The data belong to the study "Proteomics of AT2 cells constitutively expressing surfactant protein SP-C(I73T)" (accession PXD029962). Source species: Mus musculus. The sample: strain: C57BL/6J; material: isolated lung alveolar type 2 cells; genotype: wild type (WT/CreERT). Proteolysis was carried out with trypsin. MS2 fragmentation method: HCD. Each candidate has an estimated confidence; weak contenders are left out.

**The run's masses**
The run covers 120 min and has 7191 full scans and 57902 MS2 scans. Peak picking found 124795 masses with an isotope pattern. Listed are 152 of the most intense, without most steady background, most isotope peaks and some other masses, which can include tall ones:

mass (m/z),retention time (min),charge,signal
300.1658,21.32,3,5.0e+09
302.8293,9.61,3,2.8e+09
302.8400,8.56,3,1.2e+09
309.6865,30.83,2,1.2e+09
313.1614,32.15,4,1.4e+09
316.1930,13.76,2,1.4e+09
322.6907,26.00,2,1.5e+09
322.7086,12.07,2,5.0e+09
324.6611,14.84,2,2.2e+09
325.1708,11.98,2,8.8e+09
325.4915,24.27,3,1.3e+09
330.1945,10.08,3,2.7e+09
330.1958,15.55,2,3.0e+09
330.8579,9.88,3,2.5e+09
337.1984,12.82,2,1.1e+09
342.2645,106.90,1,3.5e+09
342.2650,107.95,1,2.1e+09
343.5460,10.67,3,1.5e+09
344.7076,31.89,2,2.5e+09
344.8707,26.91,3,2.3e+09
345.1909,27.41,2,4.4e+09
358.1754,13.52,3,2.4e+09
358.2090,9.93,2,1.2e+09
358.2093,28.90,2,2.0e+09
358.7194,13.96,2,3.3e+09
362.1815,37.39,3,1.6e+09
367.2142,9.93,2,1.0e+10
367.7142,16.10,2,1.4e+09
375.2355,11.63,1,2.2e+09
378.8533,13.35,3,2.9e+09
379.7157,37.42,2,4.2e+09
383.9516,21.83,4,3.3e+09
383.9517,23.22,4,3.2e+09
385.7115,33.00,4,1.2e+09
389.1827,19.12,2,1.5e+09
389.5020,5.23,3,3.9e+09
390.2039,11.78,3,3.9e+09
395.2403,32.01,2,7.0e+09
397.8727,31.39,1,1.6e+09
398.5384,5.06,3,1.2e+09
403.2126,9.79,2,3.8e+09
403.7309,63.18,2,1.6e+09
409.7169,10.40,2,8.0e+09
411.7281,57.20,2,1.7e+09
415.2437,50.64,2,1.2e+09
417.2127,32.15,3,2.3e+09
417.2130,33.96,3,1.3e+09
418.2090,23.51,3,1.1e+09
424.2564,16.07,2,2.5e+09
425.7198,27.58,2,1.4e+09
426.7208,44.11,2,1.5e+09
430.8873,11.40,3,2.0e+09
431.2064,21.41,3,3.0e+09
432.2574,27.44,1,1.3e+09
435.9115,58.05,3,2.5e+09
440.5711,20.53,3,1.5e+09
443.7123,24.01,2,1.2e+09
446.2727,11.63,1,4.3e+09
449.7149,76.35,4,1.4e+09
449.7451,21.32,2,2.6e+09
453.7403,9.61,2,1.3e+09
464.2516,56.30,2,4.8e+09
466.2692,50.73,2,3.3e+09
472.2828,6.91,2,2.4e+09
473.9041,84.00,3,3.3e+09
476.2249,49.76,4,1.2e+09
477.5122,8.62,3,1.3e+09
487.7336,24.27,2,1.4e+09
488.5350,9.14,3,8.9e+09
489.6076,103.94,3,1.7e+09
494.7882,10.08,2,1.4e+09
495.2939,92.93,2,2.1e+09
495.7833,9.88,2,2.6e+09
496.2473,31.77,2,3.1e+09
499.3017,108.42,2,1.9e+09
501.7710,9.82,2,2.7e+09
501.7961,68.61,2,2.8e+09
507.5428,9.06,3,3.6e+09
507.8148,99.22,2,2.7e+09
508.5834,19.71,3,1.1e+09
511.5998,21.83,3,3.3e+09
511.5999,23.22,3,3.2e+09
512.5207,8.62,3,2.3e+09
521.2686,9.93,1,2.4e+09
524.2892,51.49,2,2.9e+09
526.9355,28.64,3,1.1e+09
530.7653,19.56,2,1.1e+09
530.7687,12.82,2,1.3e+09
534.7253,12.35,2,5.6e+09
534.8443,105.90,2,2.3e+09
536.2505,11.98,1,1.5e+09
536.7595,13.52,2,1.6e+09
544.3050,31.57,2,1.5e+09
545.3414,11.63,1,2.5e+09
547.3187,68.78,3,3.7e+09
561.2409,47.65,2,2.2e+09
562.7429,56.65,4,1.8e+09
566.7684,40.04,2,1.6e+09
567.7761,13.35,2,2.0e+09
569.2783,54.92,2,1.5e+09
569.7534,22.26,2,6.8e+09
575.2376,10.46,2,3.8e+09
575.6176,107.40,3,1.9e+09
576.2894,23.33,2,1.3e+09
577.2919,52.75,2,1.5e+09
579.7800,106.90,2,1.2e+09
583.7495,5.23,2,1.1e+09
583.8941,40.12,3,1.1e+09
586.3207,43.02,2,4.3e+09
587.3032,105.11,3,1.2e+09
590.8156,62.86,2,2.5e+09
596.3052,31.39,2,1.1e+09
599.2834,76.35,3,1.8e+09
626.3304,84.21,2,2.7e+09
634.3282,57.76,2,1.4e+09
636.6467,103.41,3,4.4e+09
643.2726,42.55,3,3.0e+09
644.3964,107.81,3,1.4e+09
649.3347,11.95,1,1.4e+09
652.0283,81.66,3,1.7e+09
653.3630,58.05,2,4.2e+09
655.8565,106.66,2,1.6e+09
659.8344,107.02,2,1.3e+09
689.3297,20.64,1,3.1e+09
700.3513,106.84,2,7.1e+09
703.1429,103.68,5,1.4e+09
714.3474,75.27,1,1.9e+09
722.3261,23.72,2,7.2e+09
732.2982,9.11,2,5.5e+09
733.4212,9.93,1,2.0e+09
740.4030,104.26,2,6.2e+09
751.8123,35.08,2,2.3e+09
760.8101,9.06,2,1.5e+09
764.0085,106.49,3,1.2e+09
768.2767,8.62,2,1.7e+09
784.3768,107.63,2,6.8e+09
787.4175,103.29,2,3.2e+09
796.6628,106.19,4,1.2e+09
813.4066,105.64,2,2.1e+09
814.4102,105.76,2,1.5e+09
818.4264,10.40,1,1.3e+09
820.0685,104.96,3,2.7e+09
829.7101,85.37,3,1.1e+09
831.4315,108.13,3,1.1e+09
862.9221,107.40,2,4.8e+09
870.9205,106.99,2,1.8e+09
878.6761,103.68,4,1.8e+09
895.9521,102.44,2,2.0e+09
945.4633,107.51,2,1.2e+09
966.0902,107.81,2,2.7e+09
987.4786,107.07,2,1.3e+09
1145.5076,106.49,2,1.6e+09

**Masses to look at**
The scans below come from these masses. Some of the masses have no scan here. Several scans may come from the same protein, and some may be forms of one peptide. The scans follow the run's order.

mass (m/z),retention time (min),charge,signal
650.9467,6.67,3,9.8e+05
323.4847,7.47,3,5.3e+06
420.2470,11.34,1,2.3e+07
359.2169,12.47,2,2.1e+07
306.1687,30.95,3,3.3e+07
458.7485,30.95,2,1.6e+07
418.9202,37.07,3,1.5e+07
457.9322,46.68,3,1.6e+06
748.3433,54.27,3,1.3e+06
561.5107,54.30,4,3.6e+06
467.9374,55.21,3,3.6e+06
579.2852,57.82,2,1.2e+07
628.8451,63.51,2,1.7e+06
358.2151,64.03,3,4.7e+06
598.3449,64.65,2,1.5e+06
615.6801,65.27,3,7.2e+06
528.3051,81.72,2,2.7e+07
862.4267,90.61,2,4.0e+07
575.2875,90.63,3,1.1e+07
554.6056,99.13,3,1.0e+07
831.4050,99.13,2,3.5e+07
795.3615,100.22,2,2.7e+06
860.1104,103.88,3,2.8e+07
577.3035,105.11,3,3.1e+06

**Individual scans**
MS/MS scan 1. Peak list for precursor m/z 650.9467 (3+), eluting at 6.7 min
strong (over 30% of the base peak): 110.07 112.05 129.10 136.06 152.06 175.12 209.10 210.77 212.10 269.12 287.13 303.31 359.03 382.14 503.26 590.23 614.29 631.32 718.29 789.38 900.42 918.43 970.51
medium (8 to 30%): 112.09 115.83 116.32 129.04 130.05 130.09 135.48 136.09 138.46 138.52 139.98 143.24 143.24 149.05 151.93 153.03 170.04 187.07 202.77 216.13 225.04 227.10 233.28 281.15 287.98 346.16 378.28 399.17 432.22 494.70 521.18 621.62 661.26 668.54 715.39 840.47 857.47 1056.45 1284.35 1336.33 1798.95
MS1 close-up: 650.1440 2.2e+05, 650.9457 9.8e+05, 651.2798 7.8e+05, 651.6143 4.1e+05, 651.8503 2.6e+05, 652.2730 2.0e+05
Fragment matches: y1 175.12; y3 432.22; y4 503.26; y5 631.32; y7 789.38; y8 918.43; b2 209.10; b3 346.16; b5 590.23; b6 718.29; y2-NH3 287.13; y5-NH3 614.29; y8-H2O 900.42; internal HED 382.14; imm. H 110.07; imm. R-NH3 112.09
Proposed peptide: AHHEDQEGEEGTQAQER
Posterior probability: 99%
Next best: none in contention
From: Coiled-coil and C2 domain-containing protein 2A (Cc2d2a, Q8CFW7)

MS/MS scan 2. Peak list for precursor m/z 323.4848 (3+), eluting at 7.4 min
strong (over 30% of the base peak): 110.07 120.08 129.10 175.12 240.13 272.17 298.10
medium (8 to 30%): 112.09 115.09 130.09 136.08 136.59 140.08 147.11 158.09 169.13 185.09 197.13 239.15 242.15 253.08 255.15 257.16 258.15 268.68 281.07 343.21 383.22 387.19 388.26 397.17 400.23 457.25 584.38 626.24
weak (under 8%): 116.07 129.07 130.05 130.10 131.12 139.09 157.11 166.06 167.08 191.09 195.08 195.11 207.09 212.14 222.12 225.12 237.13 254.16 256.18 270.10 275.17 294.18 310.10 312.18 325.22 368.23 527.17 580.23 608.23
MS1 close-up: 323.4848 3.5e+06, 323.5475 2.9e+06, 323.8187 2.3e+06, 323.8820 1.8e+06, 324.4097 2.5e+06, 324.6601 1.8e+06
Fragment matches: y1 175.12; y2 272.17; y2++ 136.59; y3 343.21; y4 400.23; y5 457.25; b2 298.10; b3 397.17; b6 626.24; y1-H2O 157.11; y1-NH3 158.09; y2-H2O 254.16; y2-NH3 255.15; b6-H2O 608.23; a2 270.10; internal GA 129.07; internal HV 237.13; imm. H 110.07; imm. R-NH3 112.09
Proposed peptide: C[+57.0215]HVDGGAPR
Posterior probability: 99%
Next best: none in contention
From: Intercellular adhesion molecule 1 (Icam1, P13597)

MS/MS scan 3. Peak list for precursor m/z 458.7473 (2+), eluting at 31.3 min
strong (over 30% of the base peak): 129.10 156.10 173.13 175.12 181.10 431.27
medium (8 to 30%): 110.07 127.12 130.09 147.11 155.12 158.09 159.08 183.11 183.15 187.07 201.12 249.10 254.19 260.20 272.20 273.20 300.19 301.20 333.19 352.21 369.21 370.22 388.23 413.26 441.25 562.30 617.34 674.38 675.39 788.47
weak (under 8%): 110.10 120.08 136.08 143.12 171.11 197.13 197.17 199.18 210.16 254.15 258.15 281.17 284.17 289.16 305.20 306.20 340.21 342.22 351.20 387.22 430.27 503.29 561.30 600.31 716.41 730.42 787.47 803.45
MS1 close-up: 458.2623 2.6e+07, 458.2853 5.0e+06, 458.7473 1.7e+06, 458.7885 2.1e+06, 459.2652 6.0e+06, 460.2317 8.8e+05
Fragment matches: y1 175.12; y2 289.16; y4 503.29; y5 617.34; y6 730.42; b2 187.07; y1-NH3 158.09; y5-NH3 600.31; a2 159.08
Proposed peptide: DALNTLNR
Posterior probability: 90%
Next best: none in contention
From: Dynein axonemal heavy chain 11 (Dnah11, E9Q7N9)

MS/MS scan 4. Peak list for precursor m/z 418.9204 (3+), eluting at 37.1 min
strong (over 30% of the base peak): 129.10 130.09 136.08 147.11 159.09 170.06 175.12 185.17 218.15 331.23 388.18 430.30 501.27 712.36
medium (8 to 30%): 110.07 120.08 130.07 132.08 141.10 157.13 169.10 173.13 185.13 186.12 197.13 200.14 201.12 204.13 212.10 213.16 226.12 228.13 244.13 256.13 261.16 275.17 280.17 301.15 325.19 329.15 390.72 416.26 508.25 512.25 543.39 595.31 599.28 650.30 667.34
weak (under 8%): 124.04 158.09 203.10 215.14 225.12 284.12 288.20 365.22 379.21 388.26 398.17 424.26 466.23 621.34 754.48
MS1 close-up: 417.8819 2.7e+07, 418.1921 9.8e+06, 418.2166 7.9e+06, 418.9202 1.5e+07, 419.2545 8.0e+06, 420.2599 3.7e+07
Fragment matches: y1 147.11; y2 218.15; y3 331.23; y4 430.30; y5 543.39; y7 754.48; b2 201.12; b4 501.27; b6 712.36; y1-H2O 129.10; y1-NH3 130.09; y2-H2O 200.14; a2 173.13; internal PNI 325.19; internal SK[+57.0215]D 388.18; internal PNIV 424.26; internal K[+57.0215]DPN 512.25
Proposed peptide: LSK[+57.0215]DPNIVIAK
Posterior probability: 45%
Next best: [+57.0215]-LSKDPNIVIAK (25%); other (30%)
These differ only in where the modification sits.
From: Protein disulfide-isomerase A3 (Pdia3, P27773), if the peptide is right

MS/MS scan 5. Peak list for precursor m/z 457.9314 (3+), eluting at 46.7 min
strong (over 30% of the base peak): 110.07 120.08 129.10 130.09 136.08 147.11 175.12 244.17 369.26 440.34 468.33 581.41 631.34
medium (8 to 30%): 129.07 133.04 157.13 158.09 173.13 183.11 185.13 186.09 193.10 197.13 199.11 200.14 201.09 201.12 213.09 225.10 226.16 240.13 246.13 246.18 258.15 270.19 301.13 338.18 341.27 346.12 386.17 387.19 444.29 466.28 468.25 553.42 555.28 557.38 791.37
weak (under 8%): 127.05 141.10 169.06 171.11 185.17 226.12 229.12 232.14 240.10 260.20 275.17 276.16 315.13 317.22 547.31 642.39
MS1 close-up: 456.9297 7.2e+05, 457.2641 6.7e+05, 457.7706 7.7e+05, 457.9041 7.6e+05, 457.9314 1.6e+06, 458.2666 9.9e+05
Fragment matches: y1 147.11; y2 246.18; y3 317.22; y6 631.34; y7 791.37; b2 270.19; b3 369.26; b4 468.33; b5 581.41; y1-H2O 129.10; y1-NH3 130.09; y7-H2O++ 387.19; b4-NH3++ 226.16; a3 341.27; a4 440.34; a5 553.42; internal GQE 315.13; internal C[+57.0215]GQ 346.12; internal GQEA 386.17; imm. C(cam) 133.04
Proposed peptide: RIVVLC[+57.0215]GQEAVK
Posterior probability: 99%
Next best: none in contention
From: Cytochrome P450 2A5 (Cyp2a5, P20852)

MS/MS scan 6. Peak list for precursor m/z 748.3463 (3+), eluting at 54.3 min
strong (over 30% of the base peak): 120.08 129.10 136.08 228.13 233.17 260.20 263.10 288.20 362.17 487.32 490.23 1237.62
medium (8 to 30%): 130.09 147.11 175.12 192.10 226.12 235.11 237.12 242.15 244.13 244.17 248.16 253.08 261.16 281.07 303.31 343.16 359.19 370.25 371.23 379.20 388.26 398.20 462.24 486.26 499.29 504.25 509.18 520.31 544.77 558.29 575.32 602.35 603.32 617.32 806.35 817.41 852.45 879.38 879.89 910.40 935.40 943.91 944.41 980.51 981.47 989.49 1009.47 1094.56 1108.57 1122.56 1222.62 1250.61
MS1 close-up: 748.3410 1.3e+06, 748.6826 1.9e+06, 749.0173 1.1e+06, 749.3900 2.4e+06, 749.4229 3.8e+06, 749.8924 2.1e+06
Fragment matches: y1 175.12; y2 288.20; y5 617.32; y7 817.41; y9++ 544.77; y14++ 879.38; y15++ 943.91; b4 486.26; y15-NH3++ 935.40; imm. F 120.08; imm. Y 136.08; y14++ isotope 879.89; y15++ isotope 944.41
Proposed peptide: LDKEFYEDDDRAEAEEIR
Posterior probability: 90%
Next best: none in contention
From: Leucine-rich repeat-containing protein 23 (Lrrc23, O35125)

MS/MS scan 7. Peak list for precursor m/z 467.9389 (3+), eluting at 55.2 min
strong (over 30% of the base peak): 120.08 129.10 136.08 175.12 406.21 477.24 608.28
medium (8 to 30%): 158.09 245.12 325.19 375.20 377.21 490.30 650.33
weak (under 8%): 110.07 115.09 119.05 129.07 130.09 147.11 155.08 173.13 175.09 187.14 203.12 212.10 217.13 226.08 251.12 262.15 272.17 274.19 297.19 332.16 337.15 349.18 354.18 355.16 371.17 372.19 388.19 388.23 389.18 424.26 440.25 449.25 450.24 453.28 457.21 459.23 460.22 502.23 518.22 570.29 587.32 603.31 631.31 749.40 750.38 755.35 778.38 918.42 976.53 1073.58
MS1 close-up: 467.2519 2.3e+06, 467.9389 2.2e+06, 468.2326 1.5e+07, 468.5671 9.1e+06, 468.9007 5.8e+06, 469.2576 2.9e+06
Fragment matches: y1 175.12; y3 377.21; y4 490.30; y5 650.33; y6 749.40; y6++ 375.20; y9 976.53; y10 1073.58; y1-NH3 158.09; b6-NH3++ 262.15; a2 173.13
Proposed peptide: VTKPGGLVC[+57.0215]LTTR
Posterior probability: 90%
Next best: none in contention
From: Methyltransferase like 27 (Mettl27, Q8BGM4)
Looks chimeric with: QDKIYFMAGSSR [z=3] - y3 349.18; b3 372.19; y4 406.21; y5 477.24; y6 608.28; y7 755.35; y8 918.42

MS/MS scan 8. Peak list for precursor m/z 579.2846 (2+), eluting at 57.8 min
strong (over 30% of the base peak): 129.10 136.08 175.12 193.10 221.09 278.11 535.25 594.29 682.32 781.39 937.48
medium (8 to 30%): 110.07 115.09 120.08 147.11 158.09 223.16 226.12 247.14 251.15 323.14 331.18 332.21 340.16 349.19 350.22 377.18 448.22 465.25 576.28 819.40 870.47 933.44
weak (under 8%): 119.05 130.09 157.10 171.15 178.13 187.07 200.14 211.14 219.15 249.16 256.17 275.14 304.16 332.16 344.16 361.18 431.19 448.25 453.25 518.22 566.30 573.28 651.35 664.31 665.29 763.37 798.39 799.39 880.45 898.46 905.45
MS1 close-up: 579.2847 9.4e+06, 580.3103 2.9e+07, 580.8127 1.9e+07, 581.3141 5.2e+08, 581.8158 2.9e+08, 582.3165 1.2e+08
Fragment matches: y1 175.12; y2 304.16; y3 361.18; y4 448.22; y5 535.25; y6 682.32; y7 781.39; y8 880.45; y9 937.48; b2 221.09; b3 278.11; b4 377.18; y1-NH3 158.09; y3-NH3 344.16; y4-NH3 431.19; y5-NH3 518.22; y6-H2O 664.31; y6-NH3 665.29; y7-H2O 763.37; a2 193.10; a4 349.19; internal GV-CO 129.10; internal GV 157.10; internal GE 187.07; internal VF-CO 219.15; internal VF 247.14; internal GVV 256.17; imm. F 120.08; imm. Y 136.08
Proposed peptide: GYGVVFSSGER
Posterior probability: 99%
Next best: none in contention
From: Cytochrome P450 2A5 (Cyp2a5, P20852)

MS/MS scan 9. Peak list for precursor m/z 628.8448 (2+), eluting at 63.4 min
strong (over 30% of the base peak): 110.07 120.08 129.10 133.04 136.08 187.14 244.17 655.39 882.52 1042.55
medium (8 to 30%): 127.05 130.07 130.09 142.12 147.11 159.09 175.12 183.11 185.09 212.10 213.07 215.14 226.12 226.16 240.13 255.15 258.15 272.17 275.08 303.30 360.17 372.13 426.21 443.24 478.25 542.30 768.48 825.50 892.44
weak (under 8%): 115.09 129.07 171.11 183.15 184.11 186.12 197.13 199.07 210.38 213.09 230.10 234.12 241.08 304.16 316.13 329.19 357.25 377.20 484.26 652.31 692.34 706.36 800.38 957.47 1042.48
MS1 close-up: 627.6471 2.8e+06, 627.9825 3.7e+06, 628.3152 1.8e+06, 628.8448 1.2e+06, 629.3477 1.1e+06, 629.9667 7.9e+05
Fragment matches: y1 175.12; y2 272.17; y3 329.19; y4 443.24; y5 542.30; y6 655.39; y7 768.48; y8 825.50; y9 882.52; y10 1042.55; b2 215.14; y2-NH3 255.15; y4-NH3 426.21; b2-H2O 197.13; a2 187.14; internal C[+57.0215]GG 275.08; imm. C(cam) 133.04
Proposed peptide: TLC[+57.0215]GGIIVNGPR
Posterior probability: 99%
Next best: none in contention
From: Guanylate-binding protein 2 (Gbp2, Q9Z0E6)

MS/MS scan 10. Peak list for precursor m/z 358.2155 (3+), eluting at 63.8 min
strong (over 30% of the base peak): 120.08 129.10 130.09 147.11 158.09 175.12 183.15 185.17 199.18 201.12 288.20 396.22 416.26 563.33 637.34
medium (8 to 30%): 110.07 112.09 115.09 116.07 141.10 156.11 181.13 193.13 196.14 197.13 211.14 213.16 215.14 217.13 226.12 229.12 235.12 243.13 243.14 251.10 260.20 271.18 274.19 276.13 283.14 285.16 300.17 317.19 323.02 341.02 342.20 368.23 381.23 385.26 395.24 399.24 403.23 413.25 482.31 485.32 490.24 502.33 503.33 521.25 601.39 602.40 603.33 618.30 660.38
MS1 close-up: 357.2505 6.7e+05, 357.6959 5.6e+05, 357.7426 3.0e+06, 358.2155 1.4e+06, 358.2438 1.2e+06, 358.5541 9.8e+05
Fragment matches: y1 175.12; y2 288.20; y3 416.26; y4 563.33; y5 660.38; b2 243.14; b3 300.17; b4 413.25; y1-NH3 158.09; y2-NH3 271.18; y3-NH3 399.24; b2-NH3 226.12; b3-NH3 283.14; b4-H2O 395.24; b4-NH3 396.22; a4 385.26; internal NGI 285.16; imm. R-NH3 112.09; imm. F 120.08
Proposed peptide: KNGIPFQLR
Posterior probability: 99%
Next best: none in contention
From: Glutathione S-transferase theta-3 (Gstt3, Q99L20)

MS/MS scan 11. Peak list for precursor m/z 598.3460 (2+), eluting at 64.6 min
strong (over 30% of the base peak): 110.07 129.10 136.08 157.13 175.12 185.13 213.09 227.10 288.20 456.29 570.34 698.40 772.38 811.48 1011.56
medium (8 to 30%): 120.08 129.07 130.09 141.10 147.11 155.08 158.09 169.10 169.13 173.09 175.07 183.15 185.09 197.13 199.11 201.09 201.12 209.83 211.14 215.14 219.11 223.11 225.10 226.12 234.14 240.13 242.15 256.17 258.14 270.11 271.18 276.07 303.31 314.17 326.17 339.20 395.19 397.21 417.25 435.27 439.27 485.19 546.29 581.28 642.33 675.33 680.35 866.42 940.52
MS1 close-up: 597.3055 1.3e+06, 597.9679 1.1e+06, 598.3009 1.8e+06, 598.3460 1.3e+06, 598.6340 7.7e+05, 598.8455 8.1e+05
Fragment matches: y1 175.12; y2 288.20; y4 456.29; y5 570.34; y6 698.40; y7 811.48; y8 940.52; y9 1011.56; b2 185.13; b3 256.17; y1-NH3 158.09; y2-NH3 271.18; y4-NH3 439.27; a2 157.13; internal IAE 314.17
Proposed peptide: AIAELQNPALR
Posterior probability: 99%
Next best: none in contention
From: Dynein axonemal heavy chain 11 (Dnah11, E9Q7N9)

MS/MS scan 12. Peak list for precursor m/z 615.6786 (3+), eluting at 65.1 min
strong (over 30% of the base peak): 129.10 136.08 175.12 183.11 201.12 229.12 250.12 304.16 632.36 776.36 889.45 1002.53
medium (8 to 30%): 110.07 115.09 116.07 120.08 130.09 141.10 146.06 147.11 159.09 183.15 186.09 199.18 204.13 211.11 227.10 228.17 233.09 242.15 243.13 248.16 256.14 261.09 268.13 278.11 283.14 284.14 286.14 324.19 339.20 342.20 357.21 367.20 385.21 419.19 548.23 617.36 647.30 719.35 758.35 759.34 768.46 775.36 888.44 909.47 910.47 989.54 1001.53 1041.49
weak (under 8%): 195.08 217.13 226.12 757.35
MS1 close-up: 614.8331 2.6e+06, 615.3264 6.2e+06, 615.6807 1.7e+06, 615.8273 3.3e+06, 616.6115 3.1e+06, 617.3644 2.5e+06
Fragment matches: y1 147.11; y2 248.16; y6 632.36; y8 909.47; b2 228.17; b3 357.21; b7 768.46; y1-H2O 129.10; y1-NH3 130.09; y2-NH3++ 116.07; b3-H2O 339.20; imm. Y 136.08; y8 isotope 910.47
Proposed peptide: VKELLANPANYPSTVTK
Posterior probability: 90%
Next best: none in contention
From: Resistin-like alpha (Retnla, Q9EP95)
Looks chimeric with: EVLLQVEDER [z=2] - y1 175.12; b2 229.12; y2 304.16; b3 342.20; y3 419.19; y4 548.23; y5 647.30; y6 775.36; y7 888.44; y8 1001.53

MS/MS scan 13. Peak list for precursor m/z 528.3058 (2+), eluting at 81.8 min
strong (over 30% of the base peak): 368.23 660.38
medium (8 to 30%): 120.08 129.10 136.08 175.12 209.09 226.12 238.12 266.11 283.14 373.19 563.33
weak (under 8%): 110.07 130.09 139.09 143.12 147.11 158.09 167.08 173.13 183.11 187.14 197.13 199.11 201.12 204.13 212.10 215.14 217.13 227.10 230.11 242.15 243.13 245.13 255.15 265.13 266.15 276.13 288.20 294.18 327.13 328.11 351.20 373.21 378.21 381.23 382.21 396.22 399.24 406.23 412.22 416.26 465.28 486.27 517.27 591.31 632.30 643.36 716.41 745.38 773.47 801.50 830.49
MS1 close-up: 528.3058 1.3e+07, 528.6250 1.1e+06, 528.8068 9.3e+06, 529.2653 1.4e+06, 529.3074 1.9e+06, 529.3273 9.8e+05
Against scan 10, this peptide measures about 17.03 Da lighter. The peaks in common include scan 10's y1, y2, y3, y4 and y5. Shifted by that mass: that scan's b2 to 226.12, b3 to 283.14, b4 to 396.22.
Fragment matches: y1 175.12; y2 288.20; y3 416.26; y4 563.33; y5 660.38; y6 773.47; y7 830.49; b2 226.12; b3 283.14; b4 396.22; y1-NH3 158.09; y3-NH3 399.24; y5-NH3 643.36; b2-NH3 209.09; b3-H2O 265.13; b3-NH3 266.11; b4-H2O 378.21; a3 255.15; a4 368.23; internal PF-CO 217.13; internal QL 242.15; internal PF 245.13; internal FQ 276.13; internal PFQ 373.19; internal IPFQ 486.27; imm. F 120.08
Proposed peptide: KN[-17.0265]GIPFQLR
Posterior probability: 70%
Next best: other (30%)
From: Glutathione S-transferase theta-3 (Gstt3, Q99L20), if the peptide is right

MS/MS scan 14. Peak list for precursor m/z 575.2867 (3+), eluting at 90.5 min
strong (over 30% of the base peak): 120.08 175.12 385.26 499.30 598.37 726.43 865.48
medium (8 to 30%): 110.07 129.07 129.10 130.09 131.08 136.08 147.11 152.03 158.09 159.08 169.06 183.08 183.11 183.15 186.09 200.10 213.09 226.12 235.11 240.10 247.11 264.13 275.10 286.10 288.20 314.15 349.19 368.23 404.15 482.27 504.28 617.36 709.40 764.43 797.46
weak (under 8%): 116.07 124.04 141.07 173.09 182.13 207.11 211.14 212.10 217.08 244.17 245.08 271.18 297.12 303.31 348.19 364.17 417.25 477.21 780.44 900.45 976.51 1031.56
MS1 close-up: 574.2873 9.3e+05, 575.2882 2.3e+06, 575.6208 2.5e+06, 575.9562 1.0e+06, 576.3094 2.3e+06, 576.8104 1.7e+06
Fragment matches: y1 175.12; y2 288.20; y3 385.26; y4 499.30; y5 598.37; y6 726.43; y7 797.46; y9 1031.56; b2 186.09; b3 314.15; b4 477.21; y2-NH3 271.18; y3-NH3 368.23; y4-NH3 482.27; y6-NH3 709.40; y7-NH3 780.44; b2-NH3 169.06; b3-NH3 297.12; a2 158.09; internal PL-CO 183.15; internal AQ 200.10; internal SF-CO 207.11; internal PL 211.14; internal NP 212.10; internal TD 217.08; internal SF 235.11; imm. F 120.08; imm. Y 136.08
Proposed peptide: GQQYTDSFAQVNPLR
Posterior probability: 99%
Next best: none in contention
From: Glutathione S-transferase theta-3 (Gstt3, Q99L20)

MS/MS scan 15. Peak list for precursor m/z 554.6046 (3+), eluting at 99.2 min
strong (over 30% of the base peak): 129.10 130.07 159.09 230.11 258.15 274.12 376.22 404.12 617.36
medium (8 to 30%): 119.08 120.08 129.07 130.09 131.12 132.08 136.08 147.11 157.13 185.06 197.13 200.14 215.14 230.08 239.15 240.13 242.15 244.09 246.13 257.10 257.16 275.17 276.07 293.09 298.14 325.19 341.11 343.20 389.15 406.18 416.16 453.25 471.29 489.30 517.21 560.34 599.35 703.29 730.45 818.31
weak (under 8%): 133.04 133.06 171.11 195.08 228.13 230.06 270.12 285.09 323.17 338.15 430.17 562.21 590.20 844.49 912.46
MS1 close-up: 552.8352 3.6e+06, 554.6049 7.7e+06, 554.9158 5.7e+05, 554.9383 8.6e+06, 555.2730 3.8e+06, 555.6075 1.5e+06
Fragment matches: y1 147.11; y2 275.17; y3 376.22; y4 489.30; y5 560.34; y6 617.36; y7 730.45; y8 844.49; b2 274.12; b3 389.15; b4 517.21; b5 703.29; b6 818.31; y1-H2O 129.10; y1-NH3 130.09; y2-H2O 257.16; y2-NH3 258.15; y4-H2O 471.29; y6-H2O 599.35; a2 246.13; internal GA 129.07; internal LG 171.11; internal LT-H2O 197.13; internal NL-CO 200.14; internal LT 215.14; internal NL 228.13; internal DN 230.08; internal TQ 230.11; internal LGA 242.15; internal DQ 244.09; internal C[+57.0215]D 276.07; internal LTQ-H2O 325.19; internal LTQ 343.20; internal C[+57.0215]DQ 404.12; internal WDN 416.16; internal DQW 430.17; internal C[+57.0215]DQW 590.20; imm. C(cam) 133.04; imm. W 159.09
Proposed peptide: IC[+57.0215]DQWDNLGALTQK
Posterior probability: 99%
Next best: none in contention
From: Alpha-actinin-1 (Actn1, Q7TPR4)

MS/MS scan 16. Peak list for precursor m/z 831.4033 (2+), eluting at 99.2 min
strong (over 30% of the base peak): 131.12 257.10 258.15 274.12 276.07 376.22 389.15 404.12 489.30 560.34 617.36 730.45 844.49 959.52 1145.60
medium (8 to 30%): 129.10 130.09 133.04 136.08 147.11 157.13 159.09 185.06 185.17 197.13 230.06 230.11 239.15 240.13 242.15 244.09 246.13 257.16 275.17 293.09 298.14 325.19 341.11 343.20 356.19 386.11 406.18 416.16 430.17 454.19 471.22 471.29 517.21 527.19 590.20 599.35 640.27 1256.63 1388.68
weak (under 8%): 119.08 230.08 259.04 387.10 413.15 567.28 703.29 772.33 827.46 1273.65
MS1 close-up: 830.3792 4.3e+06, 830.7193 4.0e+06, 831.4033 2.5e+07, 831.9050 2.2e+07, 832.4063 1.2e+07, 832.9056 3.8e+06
The same neutral mass as scan 15, at another charge and at about the same time. Recurring here: scan 15's y1, y2, y3, y4, y5, y6, y7 and y8.
Fragment matches: y1 147.11; y2 275.17; y3 376.22; y4 489.30; y5 560.34; y6 617.36; y7 730.45; y8 844.49; y9 959.52; y10 1145.60; y11 1273.65; y12 1388.68; b2 274.12; b3 389.15; b4 517.21; b5 703.29; y1-H2O 129.10; y1-NH3 130.09; y2-H2O 257.16; y2-NH3 258.15; y4-H2O 471.29; y6-H2O 599.35; y8-NH3 827.46; y11-NH3 1256.63; a2 246.13; internal DN 230.08; internal TQ 230.11; internal LGA 242.15; internal DQ 244.09; internal C[+57.0215]D 276.07; internal LTQ-H2O 325.19; internal LTQ 343.20; internal NLGA 356.19; internal C[+57.0215]DQ 404.12; internal WDN 416.16; internal DQW 430.17; internal C[+57.0215]DQW 590.20; imm. C(cam) 133.04; imm. W 159.09
Proposed peptide: IC[+57.0215]DQWDNLGALTQK
Posterior probability: 99%
Next best: none in contention
From: Alpha-actinin-1 (Actn1, Q7TPR4)

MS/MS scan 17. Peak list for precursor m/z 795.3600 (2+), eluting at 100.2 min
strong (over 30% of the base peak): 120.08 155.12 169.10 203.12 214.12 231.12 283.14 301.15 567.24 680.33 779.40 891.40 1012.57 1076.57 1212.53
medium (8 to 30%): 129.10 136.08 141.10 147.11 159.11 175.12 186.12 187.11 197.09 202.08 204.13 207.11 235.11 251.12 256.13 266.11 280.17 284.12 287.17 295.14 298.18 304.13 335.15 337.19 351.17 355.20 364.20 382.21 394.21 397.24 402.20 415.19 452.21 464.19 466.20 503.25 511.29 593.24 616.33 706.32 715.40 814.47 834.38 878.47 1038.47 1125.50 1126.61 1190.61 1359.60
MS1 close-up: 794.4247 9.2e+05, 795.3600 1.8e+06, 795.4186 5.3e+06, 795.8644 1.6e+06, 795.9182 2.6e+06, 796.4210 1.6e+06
Fragment matches: y1 175.12; y2 335.15; y3 464.19; y4 593.24; y5 706.32; y6 834.38; y7 891.40; y8 1038.47; y9 1125.50; y10 1212.53; y11 1359.60; b2 231.12; a2 203.12; imm. F 120.08
Proposed peptide: VMFSSFGQIEEC[+57.0215]R
Posterior probability: 99%
Next best: none in contention
From: CUGBP Elav-like family member 1 (Celf1, P28659)
Looks chimeric with: VNSVNPTVVLTDM[+15.9949]GK [z=2] - y1 147.11; y2 204.13; b2 214.12; b3 301.15; y3 351.17; y4 466.20; y5 567.24; y6 680.33; y7 779.40; y8 878.47; y10 1076.57; y11 1190.61

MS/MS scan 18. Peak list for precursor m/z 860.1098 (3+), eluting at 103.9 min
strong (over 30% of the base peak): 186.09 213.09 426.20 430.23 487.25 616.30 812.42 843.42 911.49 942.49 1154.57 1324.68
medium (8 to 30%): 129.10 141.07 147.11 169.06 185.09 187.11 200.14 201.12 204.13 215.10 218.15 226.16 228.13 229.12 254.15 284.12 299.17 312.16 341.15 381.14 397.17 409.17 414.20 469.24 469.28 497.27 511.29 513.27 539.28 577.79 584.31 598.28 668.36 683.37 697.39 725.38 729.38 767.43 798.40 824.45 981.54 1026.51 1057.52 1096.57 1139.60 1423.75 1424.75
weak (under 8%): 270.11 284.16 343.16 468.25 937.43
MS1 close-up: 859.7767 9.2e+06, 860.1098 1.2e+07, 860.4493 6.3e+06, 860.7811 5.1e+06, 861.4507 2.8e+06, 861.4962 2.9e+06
Fragment matches: -
Proposed peptide: unknown

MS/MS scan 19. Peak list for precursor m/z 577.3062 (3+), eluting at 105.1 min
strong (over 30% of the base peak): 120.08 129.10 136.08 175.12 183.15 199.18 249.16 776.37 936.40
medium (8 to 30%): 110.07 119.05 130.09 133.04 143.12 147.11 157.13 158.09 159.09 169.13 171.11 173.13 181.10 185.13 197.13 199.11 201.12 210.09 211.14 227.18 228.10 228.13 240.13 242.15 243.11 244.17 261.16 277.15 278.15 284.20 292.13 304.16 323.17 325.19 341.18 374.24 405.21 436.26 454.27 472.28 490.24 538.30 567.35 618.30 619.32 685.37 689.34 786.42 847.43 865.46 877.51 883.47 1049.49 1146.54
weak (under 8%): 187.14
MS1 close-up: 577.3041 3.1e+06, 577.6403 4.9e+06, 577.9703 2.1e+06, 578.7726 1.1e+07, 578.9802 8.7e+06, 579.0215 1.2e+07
Fragment matches: y1 175.12; y4 538.30; y5 685.37; y6 786.42; y7 883.47; b6 619.32; b8 847.43; y1-NH3 158.09; y7-H2O 865.46; internal NGA 243.11; imm. F 120.08; imm. Y 136.08
Proposed peptide: KTNGAFIDPTFYLSR
Posterior probability: 90%
Next best: none in contention
From: Cytochrome P450 2A5 (Cyp2a5, P20852) (or a close relative)

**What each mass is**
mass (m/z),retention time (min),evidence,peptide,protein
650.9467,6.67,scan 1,AHHEDQEGEEGTQAQER,Cc2d2a
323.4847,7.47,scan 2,C[+57.0215]HVDGGAPR,Icam1
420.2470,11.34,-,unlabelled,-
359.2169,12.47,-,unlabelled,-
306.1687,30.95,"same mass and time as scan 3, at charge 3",DALNTLNR,Dnah11
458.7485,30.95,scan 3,DALNTLNR,Dnah11
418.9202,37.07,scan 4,LSK[+57.0215]DPNIVIAK (only a guess),"Pdia3, if the peptide is right"
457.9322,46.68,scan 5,RIVVLC[+57.0215]GQEAVK,Cyp2a5
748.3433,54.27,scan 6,LDKEFYEDDDRAEAEEIR,Lrrc23
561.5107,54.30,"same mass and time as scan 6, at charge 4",LDKEFYEDDDRAEAEEIR,Lrrc23
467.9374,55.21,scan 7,VTKPGGLVC[+57.0215]LTTR,Mettl27
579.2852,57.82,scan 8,GYGVVFSSGER,Cyp2a5
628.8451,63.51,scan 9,TLC[+57.0215]GGIIVNGPR,Gbp2
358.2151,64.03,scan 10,KNGIPFQLR,Gstt3
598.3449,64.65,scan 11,AIAELQNPALR,Dnah11
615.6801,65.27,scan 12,VKELLANPANYPSTVTK,Retnla
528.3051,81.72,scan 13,KN[-17.0265]GIPFQLR (uncertain),"Gstt3, if the peptide is right"
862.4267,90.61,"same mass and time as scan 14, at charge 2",GQQYTDSFAQVNPLR,Gstt3
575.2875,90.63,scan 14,GQQYTDSFAQVNPLR,Gstt3
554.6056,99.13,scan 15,IC[+57.0215]DQWDNLGALTQK,Actn1
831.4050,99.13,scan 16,IC[+57.0215]DQWDNLGALTQK,Actn1
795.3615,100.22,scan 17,VMFSSFGQIEEC[+57.0215]R,Celf1
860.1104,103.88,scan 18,unlabelled,-
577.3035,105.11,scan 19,KTNGAFIDPTFYLSR,Cyp2a5 (or a close relative)

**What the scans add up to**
- Scans 3 and 11: 2 peptides of Dynein axonemal heavy chain 11 (Dnah11, E9Q7N9). These scans cover residues 1377-1387 and 3164-3171 of its 4488 residues.
- Scans 5, 8 and 19: 3 peptides of Cytochrome P450 2A5 (Cyp2a5, P20852). These scans cover residues 77-88, 113-123 and 162-176 of its 494 residues. 1 of the peptides could also come from a close relative.
- Scans 10 and 14: 2 peptides of Glutathione S-transferase theta-3 (Gstt3, Q99L20). These scans cover residues 23-31 and 38-52 of its 241 residues. Scan 13 may belong here too.